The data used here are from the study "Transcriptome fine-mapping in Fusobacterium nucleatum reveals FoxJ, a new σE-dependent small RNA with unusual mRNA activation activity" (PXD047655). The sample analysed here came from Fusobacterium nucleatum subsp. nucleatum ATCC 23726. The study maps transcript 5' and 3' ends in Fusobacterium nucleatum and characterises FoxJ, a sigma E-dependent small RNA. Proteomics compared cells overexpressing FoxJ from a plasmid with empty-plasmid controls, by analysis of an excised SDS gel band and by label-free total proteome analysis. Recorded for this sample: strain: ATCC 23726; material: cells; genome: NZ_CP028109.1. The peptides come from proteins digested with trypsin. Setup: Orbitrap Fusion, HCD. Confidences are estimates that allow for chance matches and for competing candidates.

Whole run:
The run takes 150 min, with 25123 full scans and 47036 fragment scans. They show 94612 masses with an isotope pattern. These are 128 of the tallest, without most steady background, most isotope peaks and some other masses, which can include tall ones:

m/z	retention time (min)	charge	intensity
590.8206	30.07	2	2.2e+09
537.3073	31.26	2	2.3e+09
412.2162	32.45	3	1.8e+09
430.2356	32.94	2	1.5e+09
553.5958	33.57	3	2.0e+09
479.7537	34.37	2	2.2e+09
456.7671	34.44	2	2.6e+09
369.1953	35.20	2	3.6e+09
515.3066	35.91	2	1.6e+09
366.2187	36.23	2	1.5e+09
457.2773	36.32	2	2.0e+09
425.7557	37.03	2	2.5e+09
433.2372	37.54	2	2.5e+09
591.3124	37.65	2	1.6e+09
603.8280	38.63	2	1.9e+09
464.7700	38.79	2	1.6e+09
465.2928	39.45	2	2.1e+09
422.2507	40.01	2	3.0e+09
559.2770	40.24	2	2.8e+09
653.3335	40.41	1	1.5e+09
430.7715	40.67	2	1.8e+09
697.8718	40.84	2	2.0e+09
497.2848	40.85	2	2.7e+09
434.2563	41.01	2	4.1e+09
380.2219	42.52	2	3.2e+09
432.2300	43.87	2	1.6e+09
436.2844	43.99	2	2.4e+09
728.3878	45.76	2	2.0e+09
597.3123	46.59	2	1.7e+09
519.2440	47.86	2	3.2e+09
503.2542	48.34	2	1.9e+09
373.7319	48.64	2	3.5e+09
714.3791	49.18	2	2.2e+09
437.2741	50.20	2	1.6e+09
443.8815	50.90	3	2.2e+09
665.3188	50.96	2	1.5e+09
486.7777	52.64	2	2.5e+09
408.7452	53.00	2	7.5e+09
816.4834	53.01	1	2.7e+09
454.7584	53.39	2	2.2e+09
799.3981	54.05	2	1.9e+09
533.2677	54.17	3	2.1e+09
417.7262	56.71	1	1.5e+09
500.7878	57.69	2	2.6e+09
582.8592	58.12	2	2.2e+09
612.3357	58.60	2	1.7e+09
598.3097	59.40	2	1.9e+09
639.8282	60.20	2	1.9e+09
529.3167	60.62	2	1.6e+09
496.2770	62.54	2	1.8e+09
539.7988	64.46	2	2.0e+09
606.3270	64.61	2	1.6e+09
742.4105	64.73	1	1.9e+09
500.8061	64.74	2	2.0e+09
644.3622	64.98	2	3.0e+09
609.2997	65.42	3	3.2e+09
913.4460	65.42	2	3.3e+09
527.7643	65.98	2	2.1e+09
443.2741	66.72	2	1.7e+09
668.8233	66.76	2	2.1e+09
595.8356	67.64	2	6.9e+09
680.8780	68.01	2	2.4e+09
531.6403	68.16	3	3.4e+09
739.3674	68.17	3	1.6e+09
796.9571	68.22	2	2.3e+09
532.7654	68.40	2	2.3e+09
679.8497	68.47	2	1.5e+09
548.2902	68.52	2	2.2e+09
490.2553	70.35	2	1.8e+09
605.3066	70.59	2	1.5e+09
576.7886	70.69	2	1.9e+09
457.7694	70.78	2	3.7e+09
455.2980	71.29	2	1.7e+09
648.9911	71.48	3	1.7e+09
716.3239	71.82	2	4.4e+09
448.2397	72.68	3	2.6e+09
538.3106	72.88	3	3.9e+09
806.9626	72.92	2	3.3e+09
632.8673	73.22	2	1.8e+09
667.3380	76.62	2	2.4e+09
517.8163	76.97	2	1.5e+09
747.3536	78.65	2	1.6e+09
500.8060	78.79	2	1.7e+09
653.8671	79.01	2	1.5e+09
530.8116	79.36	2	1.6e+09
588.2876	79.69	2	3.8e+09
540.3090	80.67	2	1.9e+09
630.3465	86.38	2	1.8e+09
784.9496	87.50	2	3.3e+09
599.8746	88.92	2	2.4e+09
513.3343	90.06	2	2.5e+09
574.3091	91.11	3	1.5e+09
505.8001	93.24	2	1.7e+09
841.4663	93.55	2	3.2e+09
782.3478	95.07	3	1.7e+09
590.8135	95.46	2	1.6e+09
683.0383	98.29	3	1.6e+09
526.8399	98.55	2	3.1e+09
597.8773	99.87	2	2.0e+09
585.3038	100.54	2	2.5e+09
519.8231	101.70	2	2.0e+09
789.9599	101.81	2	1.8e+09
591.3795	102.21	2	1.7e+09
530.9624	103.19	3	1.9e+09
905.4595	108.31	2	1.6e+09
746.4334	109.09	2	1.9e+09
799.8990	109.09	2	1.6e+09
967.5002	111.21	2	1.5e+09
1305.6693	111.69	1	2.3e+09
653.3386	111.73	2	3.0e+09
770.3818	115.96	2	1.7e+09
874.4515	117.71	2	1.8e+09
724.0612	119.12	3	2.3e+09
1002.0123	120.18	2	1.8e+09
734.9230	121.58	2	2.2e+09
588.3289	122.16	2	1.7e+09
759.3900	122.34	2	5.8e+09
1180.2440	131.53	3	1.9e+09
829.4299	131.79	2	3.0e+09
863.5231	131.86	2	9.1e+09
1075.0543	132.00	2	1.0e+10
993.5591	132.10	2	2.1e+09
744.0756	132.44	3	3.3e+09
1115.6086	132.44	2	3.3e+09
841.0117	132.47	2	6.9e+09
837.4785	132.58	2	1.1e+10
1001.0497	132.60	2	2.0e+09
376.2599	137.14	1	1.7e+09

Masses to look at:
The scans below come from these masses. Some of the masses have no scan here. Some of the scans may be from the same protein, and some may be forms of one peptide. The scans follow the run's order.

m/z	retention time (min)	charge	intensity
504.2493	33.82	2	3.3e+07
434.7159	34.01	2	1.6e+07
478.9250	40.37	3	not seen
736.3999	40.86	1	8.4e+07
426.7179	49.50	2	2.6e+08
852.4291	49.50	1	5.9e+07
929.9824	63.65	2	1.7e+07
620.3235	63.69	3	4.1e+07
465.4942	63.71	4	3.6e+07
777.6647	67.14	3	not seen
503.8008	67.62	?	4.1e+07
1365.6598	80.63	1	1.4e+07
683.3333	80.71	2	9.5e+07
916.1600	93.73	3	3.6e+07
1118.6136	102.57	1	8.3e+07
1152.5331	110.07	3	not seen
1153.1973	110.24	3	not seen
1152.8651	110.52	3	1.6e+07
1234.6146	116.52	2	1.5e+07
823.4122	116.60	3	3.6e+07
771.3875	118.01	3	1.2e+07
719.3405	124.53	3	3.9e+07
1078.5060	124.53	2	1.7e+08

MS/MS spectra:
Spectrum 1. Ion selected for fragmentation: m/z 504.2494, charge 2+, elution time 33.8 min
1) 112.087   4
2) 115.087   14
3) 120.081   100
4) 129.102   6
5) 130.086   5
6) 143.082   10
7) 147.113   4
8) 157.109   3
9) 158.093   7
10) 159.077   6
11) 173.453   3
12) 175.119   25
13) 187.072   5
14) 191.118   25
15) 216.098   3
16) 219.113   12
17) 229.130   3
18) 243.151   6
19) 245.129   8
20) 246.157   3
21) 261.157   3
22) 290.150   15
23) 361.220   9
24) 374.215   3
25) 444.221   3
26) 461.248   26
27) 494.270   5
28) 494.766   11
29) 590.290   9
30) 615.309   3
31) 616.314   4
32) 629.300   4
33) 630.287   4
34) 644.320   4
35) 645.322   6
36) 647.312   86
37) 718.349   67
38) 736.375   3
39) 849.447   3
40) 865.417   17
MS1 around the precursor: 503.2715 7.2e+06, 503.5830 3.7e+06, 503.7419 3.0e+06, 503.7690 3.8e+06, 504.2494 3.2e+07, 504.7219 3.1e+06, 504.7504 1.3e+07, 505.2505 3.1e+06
Matched peaks: y1 +R (175.119); y2 +A (246.157); y3 +Q (374.215); y4 +S (461.248); y5 +E (590.290); y6 +G (647.312); y7 +A (718.349); y8 +F (865.417); b2 +AA (143.082); b3 +F (290.150); y1-H2O (157.109); y1-NH3 (158.093); y2-NH3 (229.130); y4-NH3 (444.221); y6-H2O (629.300); y6-NH3 (630.287); a2 (115.087); int. GE-CO (159.077); int. GE (187.072); int. AF-CO (191.118); int. SQ (216.098); int. AF (219.113); immonium R-NH3 (112.087); immonium F (120.081)
Candidate: AAFAGESQAR
Estimated confidence: almost certain
Other contenders: none found

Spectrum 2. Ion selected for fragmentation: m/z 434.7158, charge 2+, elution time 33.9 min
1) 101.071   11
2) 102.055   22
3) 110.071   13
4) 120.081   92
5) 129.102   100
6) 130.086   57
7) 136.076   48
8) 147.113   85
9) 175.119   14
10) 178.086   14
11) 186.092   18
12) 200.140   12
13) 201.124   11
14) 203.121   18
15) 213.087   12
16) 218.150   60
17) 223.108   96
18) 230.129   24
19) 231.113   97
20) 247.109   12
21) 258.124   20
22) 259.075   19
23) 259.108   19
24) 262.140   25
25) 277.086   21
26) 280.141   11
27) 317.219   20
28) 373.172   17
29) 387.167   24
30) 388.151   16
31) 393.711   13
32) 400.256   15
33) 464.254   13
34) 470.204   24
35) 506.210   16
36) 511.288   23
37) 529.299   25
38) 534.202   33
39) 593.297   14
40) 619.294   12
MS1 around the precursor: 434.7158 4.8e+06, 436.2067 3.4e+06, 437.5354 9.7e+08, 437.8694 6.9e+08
Matched peaks: y1 +K (147.113); y2 +A (218.150); y3 +V (317.219); y4 +M(ox) (464.254); y5 +E (593.297); y1-H2O (129.102); y1-NH3 (130.086); y2-H2O (200.140); y2-NH3 (201.124); y4-CH4SO (400.256); y5-CH4SO (529.299); b2-H2O (258.124); b2-NH3 (259.108); b3-H2O (387.167); b3-NH3 (388.151); b4-H2O (534.202); a1 (101.071); immonium E (102.055); immonium F (120.081)
Candidate: QFEM(ox)VAK
Estimated confidence: almost certain
Other contenders: none found

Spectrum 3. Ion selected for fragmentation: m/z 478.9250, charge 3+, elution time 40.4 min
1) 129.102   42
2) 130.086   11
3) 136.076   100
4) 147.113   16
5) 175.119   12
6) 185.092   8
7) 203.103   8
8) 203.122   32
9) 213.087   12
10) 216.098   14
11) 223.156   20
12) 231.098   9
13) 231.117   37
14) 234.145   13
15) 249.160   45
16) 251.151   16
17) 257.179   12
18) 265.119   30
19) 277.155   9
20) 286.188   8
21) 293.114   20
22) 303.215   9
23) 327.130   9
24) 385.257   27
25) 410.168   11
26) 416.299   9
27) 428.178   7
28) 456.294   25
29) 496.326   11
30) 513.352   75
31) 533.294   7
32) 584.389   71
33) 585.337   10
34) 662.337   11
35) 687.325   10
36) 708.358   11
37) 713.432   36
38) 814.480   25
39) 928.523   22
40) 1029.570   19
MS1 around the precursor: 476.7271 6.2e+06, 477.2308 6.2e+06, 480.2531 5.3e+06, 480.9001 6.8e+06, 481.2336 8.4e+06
Matched peaks: y1 +K (147.113); y2 +R (303.215); y3 +I (416.299); y4 +P (513.352); y4++ (257.179); y5 +A (584.389); y6 +E (713.432); y7 +T (814.480); y8 +N (928.523); y9 +T (1029.570); b2 +IY (277.155); y1-H2O (129.102); y1-NH3 (130.086); y2-NH3 (286.188); y4-NH3 (496.326); a2 (249.160); int. ET-CO (203.103); int. ET-H2O (213.087); int. TN (216.098); int. ET (231.098); int. YE-CO (265.119); int. YE (293.114); immonium Y (136.076)
Candidate: IYETNTEAPIRK
Estimated confidence: almost certain
Other contenders: none found

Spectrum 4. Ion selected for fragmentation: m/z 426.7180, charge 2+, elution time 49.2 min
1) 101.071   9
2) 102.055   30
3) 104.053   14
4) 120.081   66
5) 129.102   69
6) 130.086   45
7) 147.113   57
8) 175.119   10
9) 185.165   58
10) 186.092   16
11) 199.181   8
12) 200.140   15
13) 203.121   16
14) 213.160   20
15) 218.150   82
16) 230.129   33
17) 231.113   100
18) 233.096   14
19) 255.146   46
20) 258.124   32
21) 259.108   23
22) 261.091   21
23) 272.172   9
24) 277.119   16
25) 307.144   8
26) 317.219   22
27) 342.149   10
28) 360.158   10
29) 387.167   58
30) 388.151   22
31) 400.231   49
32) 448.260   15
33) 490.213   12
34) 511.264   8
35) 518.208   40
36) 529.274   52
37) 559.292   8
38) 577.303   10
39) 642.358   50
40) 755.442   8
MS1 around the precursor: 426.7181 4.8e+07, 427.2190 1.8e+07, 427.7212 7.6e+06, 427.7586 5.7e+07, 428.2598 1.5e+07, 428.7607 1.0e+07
Against scan 2, this peptide measures about 16.00 Da lighter. Recurring here: scan 2's y1, y2 and y3. Moved by the same mass: that scan's y4 to 448.260, y5 to 577.303.
Matched peaks: y1 +K (147.113); y2 +A (218.150); y3 +V (317.219); y4 +M (448.260); y5 +E (577.303); y1-H2O (129.102); y1-NH3 (130.086); y2-H2O (200.140); y5-H2O (559.292); b2-H2O (258.124); b2-NH3 (259.108); b3-H2O (387.167); b3-NH3 (388.151); b4-H2O (518.208); a1 (101.071); int. EM-CO (233.096); int. EM (261.091); int. FE (277.119); int. EMV-H2O (342.149); int. EMV (360.158); immonium E (102.055); immonium M (104.053); immonium F (120.081)
Candidate: QFEMVAK
Estimated confidence: almost certain
Other contenders: none found

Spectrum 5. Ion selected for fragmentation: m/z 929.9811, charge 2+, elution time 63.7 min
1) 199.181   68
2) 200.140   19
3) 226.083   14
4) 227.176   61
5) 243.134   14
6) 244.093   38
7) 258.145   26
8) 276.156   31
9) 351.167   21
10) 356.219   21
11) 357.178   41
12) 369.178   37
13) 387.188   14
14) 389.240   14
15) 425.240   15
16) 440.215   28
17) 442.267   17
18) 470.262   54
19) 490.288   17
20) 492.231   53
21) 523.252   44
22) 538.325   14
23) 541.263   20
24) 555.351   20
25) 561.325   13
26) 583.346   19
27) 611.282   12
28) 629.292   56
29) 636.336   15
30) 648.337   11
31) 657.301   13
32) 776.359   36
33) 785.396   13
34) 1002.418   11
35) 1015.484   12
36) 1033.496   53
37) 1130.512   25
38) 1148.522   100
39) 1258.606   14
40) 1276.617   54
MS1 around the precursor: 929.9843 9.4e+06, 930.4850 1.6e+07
Matched peaks: y2 +EK (276.156); y4 +SE (492.231); y5 +H (629.292); y6 +F (776.359); y9 +GTV (1033.496); y10 +N(deam) (1148.522); y11 +K (1276.617); b2 +LL (227.176); b3 +E (356.219); b4 +N (470.262); b5 +I (583.346); y2-H2O (258.145); y3-H2O (387.188); y5-H2O (611.282); y9-H2O (1015.484); y10-H2O (1130.512); y11-H2O (1258.606); a2 (199.181); a4 (442.267); a5 (555.351); int. EN-H2O (226.083); int. LE (243.134); int. EN (244.093); int. LEN (357.178)
Candidate: LLENIKN(deam)GTVFHSEEK
Estimated confidence: almost certain
Other contenders: none found

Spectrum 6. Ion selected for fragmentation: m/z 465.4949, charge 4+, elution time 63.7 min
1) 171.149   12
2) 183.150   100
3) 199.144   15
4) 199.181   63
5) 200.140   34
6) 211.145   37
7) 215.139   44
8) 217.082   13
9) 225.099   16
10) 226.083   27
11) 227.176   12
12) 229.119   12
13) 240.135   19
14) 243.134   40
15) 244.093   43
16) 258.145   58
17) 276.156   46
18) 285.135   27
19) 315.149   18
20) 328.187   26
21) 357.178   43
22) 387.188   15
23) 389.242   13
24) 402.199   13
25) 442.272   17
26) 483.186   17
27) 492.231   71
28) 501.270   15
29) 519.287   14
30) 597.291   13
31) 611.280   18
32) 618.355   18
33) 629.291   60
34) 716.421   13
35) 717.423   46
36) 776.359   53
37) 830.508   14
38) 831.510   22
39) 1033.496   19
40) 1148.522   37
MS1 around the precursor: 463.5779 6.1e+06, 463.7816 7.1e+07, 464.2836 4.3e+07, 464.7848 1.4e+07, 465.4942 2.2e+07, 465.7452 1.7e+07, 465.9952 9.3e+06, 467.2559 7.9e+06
The same neutral mass as scan 5, at another charge and at about the same time. The peaks in common include scan 5's b2, y2, y4, y5, y6, y9 and y10.
Matched peaks: y2 +EK (276.156); y4 +SE (492.231); y5 +H (629.291); y5++ (315.149); y6 +F (776.359); y9 +GTV (1033.496); y10 +N(deam) (1148.522); b2 +LL (227.176); y2-H2O (258.145); y3-H2O (387.188); y5-H2O (611.280); a2 (199.181); int. LEN (357.178); int. KN(deam)GT (402.199); int. HSEE (483.186)
Candidate: LLENIKN(deam)GTVFHSEEK
Estimated confidence: highly likely
Other contenders: none found

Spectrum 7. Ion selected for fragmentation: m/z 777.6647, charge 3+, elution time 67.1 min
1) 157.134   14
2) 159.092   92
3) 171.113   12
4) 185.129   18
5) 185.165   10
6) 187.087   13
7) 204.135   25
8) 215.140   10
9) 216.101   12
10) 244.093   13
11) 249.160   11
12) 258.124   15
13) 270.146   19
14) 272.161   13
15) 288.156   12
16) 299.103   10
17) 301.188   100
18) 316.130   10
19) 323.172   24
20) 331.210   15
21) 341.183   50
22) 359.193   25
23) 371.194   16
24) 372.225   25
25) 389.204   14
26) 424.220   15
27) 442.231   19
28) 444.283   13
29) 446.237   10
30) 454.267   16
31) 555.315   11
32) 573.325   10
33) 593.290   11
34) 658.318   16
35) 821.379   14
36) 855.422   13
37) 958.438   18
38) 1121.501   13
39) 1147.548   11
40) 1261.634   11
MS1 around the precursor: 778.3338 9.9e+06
Matched peaks: y2 +GK (204.135); y3 +P (301.188); y4 +A (372.225); y7 +GND (658.318); y8 +Y (821.379); y9 +H (958.438); b2 +VA (171.113); immonium W (159.092)
Candidate: VAWEC(cam)MEC(cam)GHLHYGNDAPGK
Estimated confidence: highly likely
Other contenders: none found

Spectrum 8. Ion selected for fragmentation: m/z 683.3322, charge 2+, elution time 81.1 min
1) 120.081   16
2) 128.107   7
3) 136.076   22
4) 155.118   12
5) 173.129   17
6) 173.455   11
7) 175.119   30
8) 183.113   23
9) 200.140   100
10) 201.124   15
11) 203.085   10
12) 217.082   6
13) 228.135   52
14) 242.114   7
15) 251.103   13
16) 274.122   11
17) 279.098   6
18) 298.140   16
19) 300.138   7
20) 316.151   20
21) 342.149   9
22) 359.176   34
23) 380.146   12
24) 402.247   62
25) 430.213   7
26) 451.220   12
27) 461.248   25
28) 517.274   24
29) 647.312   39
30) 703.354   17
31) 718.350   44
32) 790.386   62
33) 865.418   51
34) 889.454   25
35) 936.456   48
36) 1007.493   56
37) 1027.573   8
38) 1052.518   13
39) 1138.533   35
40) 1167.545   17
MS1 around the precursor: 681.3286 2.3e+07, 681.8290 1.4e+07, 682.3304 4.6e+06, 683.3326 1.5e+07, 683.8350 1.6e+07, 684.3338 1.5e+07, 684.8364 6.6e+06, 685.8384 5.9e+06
Compared with scan 1, the neutral mass is about 358.17 Da heavier. Recurring here: scan 1's y1, y4, y6, y7 and y8.
Matched peaks: y1 +R (175.119); y4 +SQA (461.248); y6 +GE (647.312); y7 +A (718.350); y8 +F (865.418); y9 +A (936.456); y10 +A (1007.493); y11 +M (1138.533); b2 +NL (228.135); b3 +M (359.176); b4 +A (430.213); b3-NH3 (342.149); a2 (200.140); int. MA (203.085); int. ES (217.082); int. MAA (274.122); immonium F (120.081)
Candidate: NLMAAFAGESQAR
Estimated confidence: almost certain
Other contenders: none found

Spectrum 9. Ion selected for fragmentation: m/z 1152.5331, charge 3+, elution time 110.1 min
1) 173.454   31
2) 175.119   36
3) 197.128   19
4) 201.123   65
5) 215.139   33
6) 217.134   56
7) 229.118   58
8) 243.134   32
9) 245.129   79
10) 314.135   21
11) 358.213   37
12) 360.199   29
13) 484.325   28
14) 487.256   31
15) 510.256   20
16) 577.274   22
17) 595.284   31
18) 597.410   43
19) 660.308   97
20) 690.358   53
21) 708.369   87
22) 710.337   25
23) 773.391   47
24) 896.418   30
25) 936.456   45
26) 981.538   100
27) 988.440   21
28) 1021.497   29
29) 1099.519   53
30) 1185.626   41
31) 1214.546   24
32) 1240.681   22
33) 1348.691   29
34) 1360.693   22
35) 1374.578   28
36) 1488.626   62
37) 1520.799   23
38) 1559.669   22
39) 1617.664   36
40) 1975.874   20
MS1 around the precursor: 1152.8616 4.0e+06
Matched peaks: b6 (595.284); b7 +I (708.369); b10 +PDT (1021.497); y6-CH4SO (710.337); y7-CH4SO (896.418); y13-CH4SO (1559.669); y17-H2O (1975.874); y17-H2O++ (988.440); b6-H2O (577.274); b7-H2O (690.358)
Candidate: ALHGDTIPDTLTNLAEAVAGENYEWTDM(ox)YTK
Estimated confidence: about even
Other contenders: none found
Probable co-eluting peptide: DLVPFLENC(cam)DYYIGNEGGAR (2+, m/z 1151.53): y1 (175.119); b2 (229.118); y4 (360.199); y7 (660.308); y8 (773.391); y9 (936.456); y10 (1099.519); y11 (1214.546); y12 (1374.578); y13 (1488.626); y14 (1617.664)

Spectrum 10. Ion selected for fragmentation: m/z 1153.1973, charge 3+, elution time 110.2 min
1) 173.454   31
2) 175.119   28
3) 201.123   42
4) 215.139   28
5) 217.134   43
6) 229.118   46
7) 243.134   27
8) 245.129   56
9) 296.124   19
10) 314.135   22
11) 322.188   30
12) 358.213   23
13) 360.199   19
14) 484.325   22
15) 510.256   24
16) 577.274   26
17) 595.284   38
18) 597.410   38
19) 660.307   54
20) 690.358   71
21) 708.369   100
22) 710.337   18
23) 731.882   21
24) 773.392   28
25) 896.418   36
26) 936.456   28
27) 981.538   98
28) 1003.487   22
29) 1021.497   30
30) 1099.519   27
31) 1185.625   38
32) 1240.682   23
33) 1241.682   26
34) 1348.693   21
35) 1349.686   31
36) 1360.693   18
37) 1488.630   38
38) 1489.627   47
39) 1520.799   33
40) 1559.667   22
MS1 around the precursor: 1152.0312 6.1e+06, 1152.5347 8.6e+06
Matched peaks: b3 +ALH (322.188); b6 +GDT (595.284); b7 +I (708.369); b10 +PDT (1021.497); b14++ (731.882); y6-CH4SO (710.337); y7-CH4SO (896.418); b6-H2O (577.274); b7-H2O (690.358); b10-H2O (1003.487); int. PDT-H2O (296.124); int. PDT (314.135)
Candidate: ALHGDTIPDTLTNLAEAVAGEN(deam)YEWTDM(ox)YTK as its M+1 isotope
Estimated confidence: about even
Other contenders: ALHGDTIPDTLTNLAEAVAGENYEWTDM(ox)YTK as its M+2 isotope (less likely)
Either deamidation, or the instrument picked a heavier isotope.

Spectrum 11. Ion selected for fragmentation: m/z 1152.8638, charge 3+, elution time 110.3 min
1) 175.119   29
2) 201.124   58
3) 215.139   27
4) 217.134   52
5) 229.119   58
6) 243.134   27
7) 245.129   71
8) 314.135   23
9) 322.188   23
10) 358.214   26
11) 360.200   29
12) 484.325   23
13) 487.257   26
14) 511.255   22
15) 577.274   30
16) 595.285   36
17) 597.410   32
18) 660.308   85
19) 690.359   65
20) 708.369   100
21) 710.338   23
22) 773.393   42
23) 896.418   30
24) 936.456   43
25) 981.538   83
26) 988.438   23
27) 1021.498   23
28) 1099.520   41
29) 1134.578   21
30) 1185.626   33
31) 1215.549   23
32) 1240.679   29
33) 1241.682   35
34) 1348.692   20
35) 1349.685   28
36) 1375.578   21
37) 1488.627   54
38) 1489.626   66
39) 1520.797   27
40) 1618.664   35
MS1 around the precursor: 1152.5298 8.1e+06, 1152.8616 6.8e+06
Matched peaks: b3 +ALH (322.188); b6 +GDT (595.285); b7 +I (708.369); b10 +PDT (1021.498); b10++ (511.255); b11 +L (1134.578); b13 +TN (1349.685); y6-CH4SO (710.338); y7-CH4SO (896.418); b6-H2O (577.274); b7-H2O (690.359); int. PDT (314.135)
Candidate: ALHGDTIPDTLTNLAEAVAGEN(deam)YEWTDM(ox)YTK
Estimated confidence: about even
Other contenders: ALHGDTIPDTLTNLAEAVAGENYEWTDM(ox)YTK as its M+1 isotope (less likely); ALHGDTIPDTLTN(deam)LAEAVAGENYEWTDM(ox)YTK (less likely)
Either deamidation, or the instrument picked a heavier isotope.

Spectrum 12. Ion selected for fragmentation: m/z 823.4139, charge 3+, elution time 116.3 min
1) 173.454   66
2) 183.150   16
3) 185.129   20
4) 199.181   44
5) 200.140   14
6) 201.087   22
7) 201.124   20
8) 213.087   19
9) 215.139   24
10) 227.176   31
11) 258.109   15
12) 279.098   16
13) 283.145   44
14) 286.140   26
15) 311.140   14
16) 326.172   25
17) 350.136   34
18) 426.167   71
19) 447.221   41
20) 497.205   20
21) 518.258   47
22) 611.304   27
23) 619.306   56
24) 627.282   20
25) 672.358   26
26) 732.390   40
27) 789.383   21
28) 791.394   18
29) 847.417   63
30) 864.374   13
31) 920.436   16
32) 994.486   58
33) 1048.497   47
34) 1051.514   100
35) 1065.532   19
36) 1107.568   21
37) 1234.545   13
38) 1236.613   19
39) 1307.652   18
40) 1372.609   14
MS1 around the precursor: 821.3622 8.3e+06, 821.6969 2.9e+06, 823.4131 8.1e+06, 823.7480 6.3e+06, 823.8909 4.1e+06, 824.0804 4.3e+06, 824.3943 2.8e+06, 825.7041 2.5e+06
Matched peaks: y4 (447.221); y5 +A (518.258); y6 +T (619.306); y7 +I (732.390); y8 +D (847.417); y9 +F (994.486); y10 +L (1107.568); y11 +E (1236.613); y12 +A (1307.652); b2 +IA (185.129); b7 (791.394); b8 +E (920.436); b9 +Q (1048.497); b6-NH3 (611.304); int. EGY (350.136)
Candidate: IAKEEGYEQIAELFDITAGNEK
Estimated confidence: almost certain
Other contenders: none found

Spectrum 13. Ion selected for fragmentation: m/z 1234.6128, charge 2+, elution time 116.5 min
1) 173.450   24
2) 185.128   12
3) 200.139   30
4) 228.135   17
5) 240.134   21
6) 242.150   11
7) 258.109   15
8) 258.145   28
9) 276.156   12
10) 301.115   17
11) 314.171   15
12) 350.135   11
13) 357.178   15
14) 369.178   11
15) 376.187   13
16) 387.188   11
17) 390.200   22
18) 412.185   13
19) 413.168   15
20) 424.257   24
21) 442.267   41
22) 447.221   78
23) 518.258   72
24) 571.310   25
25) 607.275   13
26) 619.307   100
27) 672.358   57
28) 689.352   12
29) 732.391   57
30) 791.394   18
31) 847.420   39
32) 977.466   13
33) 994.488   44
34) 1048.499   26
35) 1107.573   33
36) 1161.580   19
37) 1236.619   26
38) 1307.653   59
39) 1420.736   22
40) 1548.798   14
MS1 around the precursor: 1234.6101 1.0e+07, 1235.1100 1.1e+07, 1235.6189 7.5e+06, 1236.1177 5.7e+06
The same neutral mass as scan 12, at another charge and at about the same time. Recurring here: scan 12's y5, y6, y7, y8, y9, y10, y11 and y12.
Matched peaks: y2 +EK (276.156); y3 +N (390.200); y4 +G (447.221); y5 +A (518.258); y6 +T (619.307); y7 +I (732.391); y8 +D (847.420); y9 +F (994.488); y10 +L (1107.573); y11 +E (1236.619); y12 +A (1307.653); y13 +I (1420.736); y14 +Q (1548.798); b2 +IA (185.128); b4 +KE (442.267); b5 +E (571.310); b7 +GY (791.394); b9 +EQ (1048.499); b10 +I (1161.580); y2-H2O (258.145); y9-NH3 (977.466); b4-H2O (424.257); int. AK (200.139); int. QI (242.150); int. EQ (258.109); int. GNE (301.115); int. IAE (314.171); int. EGY (350.135); int. KEE-H2O (369.178); int. LFD (376.187); int. KEE (387.188)
Candidate: IAKEEGYEQIAELFDITAGNEK
Estimated confidence: almost certain
Other contenders: none found

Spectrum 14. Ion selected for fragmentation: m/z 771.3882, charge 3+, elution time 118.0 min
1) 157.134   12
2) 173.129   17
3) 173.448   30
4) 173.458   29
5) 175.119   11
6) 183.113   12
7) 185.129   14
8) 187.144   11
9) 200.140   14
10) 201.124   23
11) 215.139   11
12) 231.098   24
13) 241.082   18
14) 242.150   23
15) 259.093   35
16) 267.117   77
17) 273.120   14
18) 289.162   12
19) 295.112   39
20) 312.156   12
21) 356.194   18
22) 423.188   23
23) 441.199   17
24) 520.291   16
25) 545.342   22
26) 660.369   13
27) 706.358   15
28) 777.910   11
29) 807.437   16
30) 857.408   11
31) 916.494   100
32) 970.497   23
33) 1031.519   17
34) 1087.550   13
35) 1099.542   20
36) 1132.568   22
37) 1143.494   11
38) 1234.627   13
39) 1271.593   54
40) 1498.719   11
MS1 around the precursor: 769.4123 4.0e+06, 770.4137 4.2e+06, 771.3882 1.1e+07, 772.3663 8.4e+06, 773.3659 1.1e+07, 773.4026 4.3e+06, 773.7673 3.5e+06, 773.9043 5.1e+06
Matched peaks: y4 (545.342); y5 +D (660.369); y6 +F (807.437); y7 +Y (970.497); y8 +E (1099.542); y10 +GD (1271.593); y12 +NI (1498.719); b2 +EE (259.093); y3-NH3++ (200.140); b2-H2O (241.082); b4-H2O (441.199); a2 (231.098); int. LQN (356.194)
Candidate: EEISILQNIGDEYFDEIRK as its M+1 isotope
Estimated confidence: highly likely
Other contenders: none found

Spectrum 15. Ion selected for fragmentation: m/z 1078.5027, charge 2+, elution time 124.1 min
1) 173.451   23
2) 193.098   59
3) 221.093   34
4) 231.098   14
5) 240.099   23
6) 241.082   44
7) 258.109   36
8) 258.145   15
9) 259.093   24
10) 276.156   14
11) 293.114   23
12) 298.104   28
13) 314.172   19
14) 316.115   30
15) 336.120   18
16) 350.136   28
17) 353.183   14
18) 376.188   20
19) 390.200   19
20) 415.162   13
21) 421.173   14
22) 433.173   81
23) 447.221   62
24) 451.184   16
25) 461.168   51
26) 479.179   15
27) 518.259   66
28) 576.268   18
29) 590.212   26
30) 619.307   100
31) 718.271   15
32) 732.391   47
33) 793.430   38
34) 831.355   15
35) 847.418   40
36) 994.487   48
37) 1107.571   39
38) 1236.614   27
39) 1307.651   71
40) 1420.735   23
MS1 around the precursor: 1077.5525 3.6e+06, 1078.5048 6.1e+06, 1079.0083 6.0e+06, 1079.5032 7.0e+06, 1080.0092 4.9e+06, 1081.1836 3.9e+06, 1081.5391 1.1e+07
Relative to scan 13, the neutral mass is about 312.22 Da lighter. The peaks in common include that scan's y6, y7, y8, y9, y10, y11, y12 and y13. Shifted by that mass: that scan's b5 to 259.093 (b2 here), b7 to 479.179 (b4 here).
Matched peaks: y2 +EK (276.156); y3 +N (390.200); y4 +G (447.221); y5 +A (518.259); y6 +T (619.307); y7 +I (732.391); y8 +D (847.418); y9 +F (994.487); y10 +L (1107.571); y11 +E (1236.614); y12 +A (1307.651); y13 +I (1420.735); b2 +EE (259.093); b3 +G (316.115); b4 +Y (479.179); y2-H2O (258.145); b2-H2O (241.082); b3-H2O (298.104); b4-H2O (461.168); b5-H2O (590.212); b6-H2O (718.271); b7-H2O (831.355); a2 (231.098); a4 (451.184); int. GY-CO (193.098); int. GY (221.093); int. EQ-H2O (240.099); int. EQ (258.109); int. YE (293.114); int. IAE (314.172); int. EGY (350.136); int. LFD (376.188); int. YEQ (421.173)
Candidate: EEGYEQIAELFDITAGNEK
Estimated confidence: almost certain
Other contenders: none found

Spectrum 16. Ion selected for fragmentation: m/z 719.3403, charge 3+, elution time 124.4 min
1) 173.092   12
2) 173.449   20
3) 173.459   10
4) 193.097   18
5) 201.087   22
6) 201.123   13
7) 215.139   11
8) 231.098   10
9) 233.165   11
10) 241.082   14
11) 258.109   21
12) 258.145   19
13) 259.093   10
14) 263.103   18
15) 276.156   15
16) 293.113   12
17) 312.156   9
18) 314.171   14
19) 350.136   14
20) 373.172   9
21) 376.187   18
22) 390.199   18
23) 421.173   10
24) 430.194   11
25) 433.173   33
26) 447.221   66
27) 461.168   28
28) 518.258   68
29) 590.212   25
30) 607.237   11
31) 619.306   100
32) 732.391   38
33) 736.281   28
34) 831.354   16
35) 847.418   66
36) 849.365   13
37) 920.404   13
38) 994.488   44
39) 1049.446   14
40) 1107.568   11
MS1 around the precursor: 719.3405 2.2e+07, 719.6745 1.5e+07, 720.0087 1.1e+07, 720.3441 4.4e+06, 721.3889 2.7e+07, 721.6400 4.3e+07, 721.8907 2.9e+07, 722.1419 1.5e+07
The same neutral mass as scan 15, at another charge and at about the same time. Recurring here: scan 15's y3, y4, y5, y6, y7, y8, y9 and y10.
Matched peaks: y2 +EK (276.156); y3 +N (390.199); y4 +G (447.221); y5 +A (518.258); y6 +T (619.306); y7 +I (732.391); y8 +D (847.418); y9 +F (994.488); y10 +L (1107.568); b2 +EE (259.093); b6 (736.281); b7 +I (849.365); b8 +A (920.404); b9 +E (1049.446); y2-H2O (258.145); y3-NH3 (373.172); y4-NH3 (430.194); b2-H2O (241.082); b4-H2O (461.168); b5-H2O (590.212); b7-H2O (831.354); a2 (231.098); int. TA (173.092); int. AE (201.087); int. IT (215.139); int. EQ (258.109); int. FD (263.103); int. YE (293.113); int. IAE (314.171); int. EGY (350.136); int. LFD (376.187); int. YEQ (421.173)
Candidate: EEGYEQIAELFDITAGNEK
Estimated confidence: almost certain
Other contenders: none found

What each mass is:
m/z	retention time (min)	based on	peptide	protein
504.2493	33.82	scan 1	AAFAGESQAR	rbr
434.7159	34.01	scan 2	QFEM(ox)VAK	rbr
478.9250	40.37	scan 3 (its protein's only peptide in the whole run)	IYETNTEAPIRK	DNA 5'-3' helicase (D5RBJ8) (rests on one peptide)
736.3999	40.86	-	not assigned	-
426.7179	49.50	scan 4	QFEMVAK	rbr
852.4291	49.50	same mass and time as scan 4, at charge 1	QFEMVAK	rbr
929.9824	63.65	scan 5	LLENIKN(deam)GTVFHSEEK	rbr
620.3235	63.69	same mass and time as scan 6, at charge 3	LLENIKN(deam)GTVFHSEEK	rbr
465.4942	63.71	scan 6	LLENIKN(deam)GTVFHSEEK	rbr
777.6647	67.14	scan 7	VAWEC(cam)MEC(cam)GHLHYGNDAPGK	rbr
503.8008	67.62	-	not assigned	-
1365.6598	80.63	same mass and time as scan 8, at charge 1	NLMAAFAGESQAR	rbr
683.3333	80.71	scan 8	NLMAAFAGESQAR	rbr
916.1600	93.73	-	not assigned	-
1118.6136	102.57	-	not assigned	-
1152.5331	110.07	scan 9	ALHGDTIPDTLTNLAEAVAGENYEWTDM(ox)YTK (uncertain)	a variant or close relative of rbr, if the peptide is right
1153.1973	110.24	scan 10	ALHGDTIPDTLTNLAEAVAGEN(deam)YEWTDM(ox)YTK as its M+1 isotope (uncertain)	a variant or close relative of rbr, if the peptide is right
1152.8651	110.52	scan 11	ALHGDTIPDTLTNLAEAVAGEN(deam)YEWTDM(ox)YTK (only a guess)	a variant or close relative of rbr, if the peptide is right
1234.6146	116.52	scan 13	IAKEEGYEQIAELFDITAGNEK	rbr
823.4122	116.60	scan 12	IAKEEGYEQIAELFDITAGNEK	rbr
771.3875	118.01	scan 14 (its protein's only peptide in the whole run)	EEISILQNIGDEYFDEIRK as its M+1 isotope	DNA 5'-3' helicase (D5RBJ8) (rests on one peptide)
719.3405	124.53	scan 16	EEGYEQIAELFDITAGNEK	rbr
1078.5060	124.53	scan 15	EEGYEQIAELFDITAGNEK	rbr

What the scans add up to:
- Scans 1, 2, 4, 5, 6, 7, 8, 12, 13, 15 and 16: 7 peptides of Rubredoxin (rbr, D5RD91). These scans cover residues 19-31, 40-61, 116-122 and 134-169 of its 187 residues. Scans 9, 10 and 11 may belong here too.
- Scans 3 and 14: 2 peptides of DNA 5'-3' helicase (HMPREF0397_0583, D5RBJ8). These scans cover residues 429-459 of its 822 residues.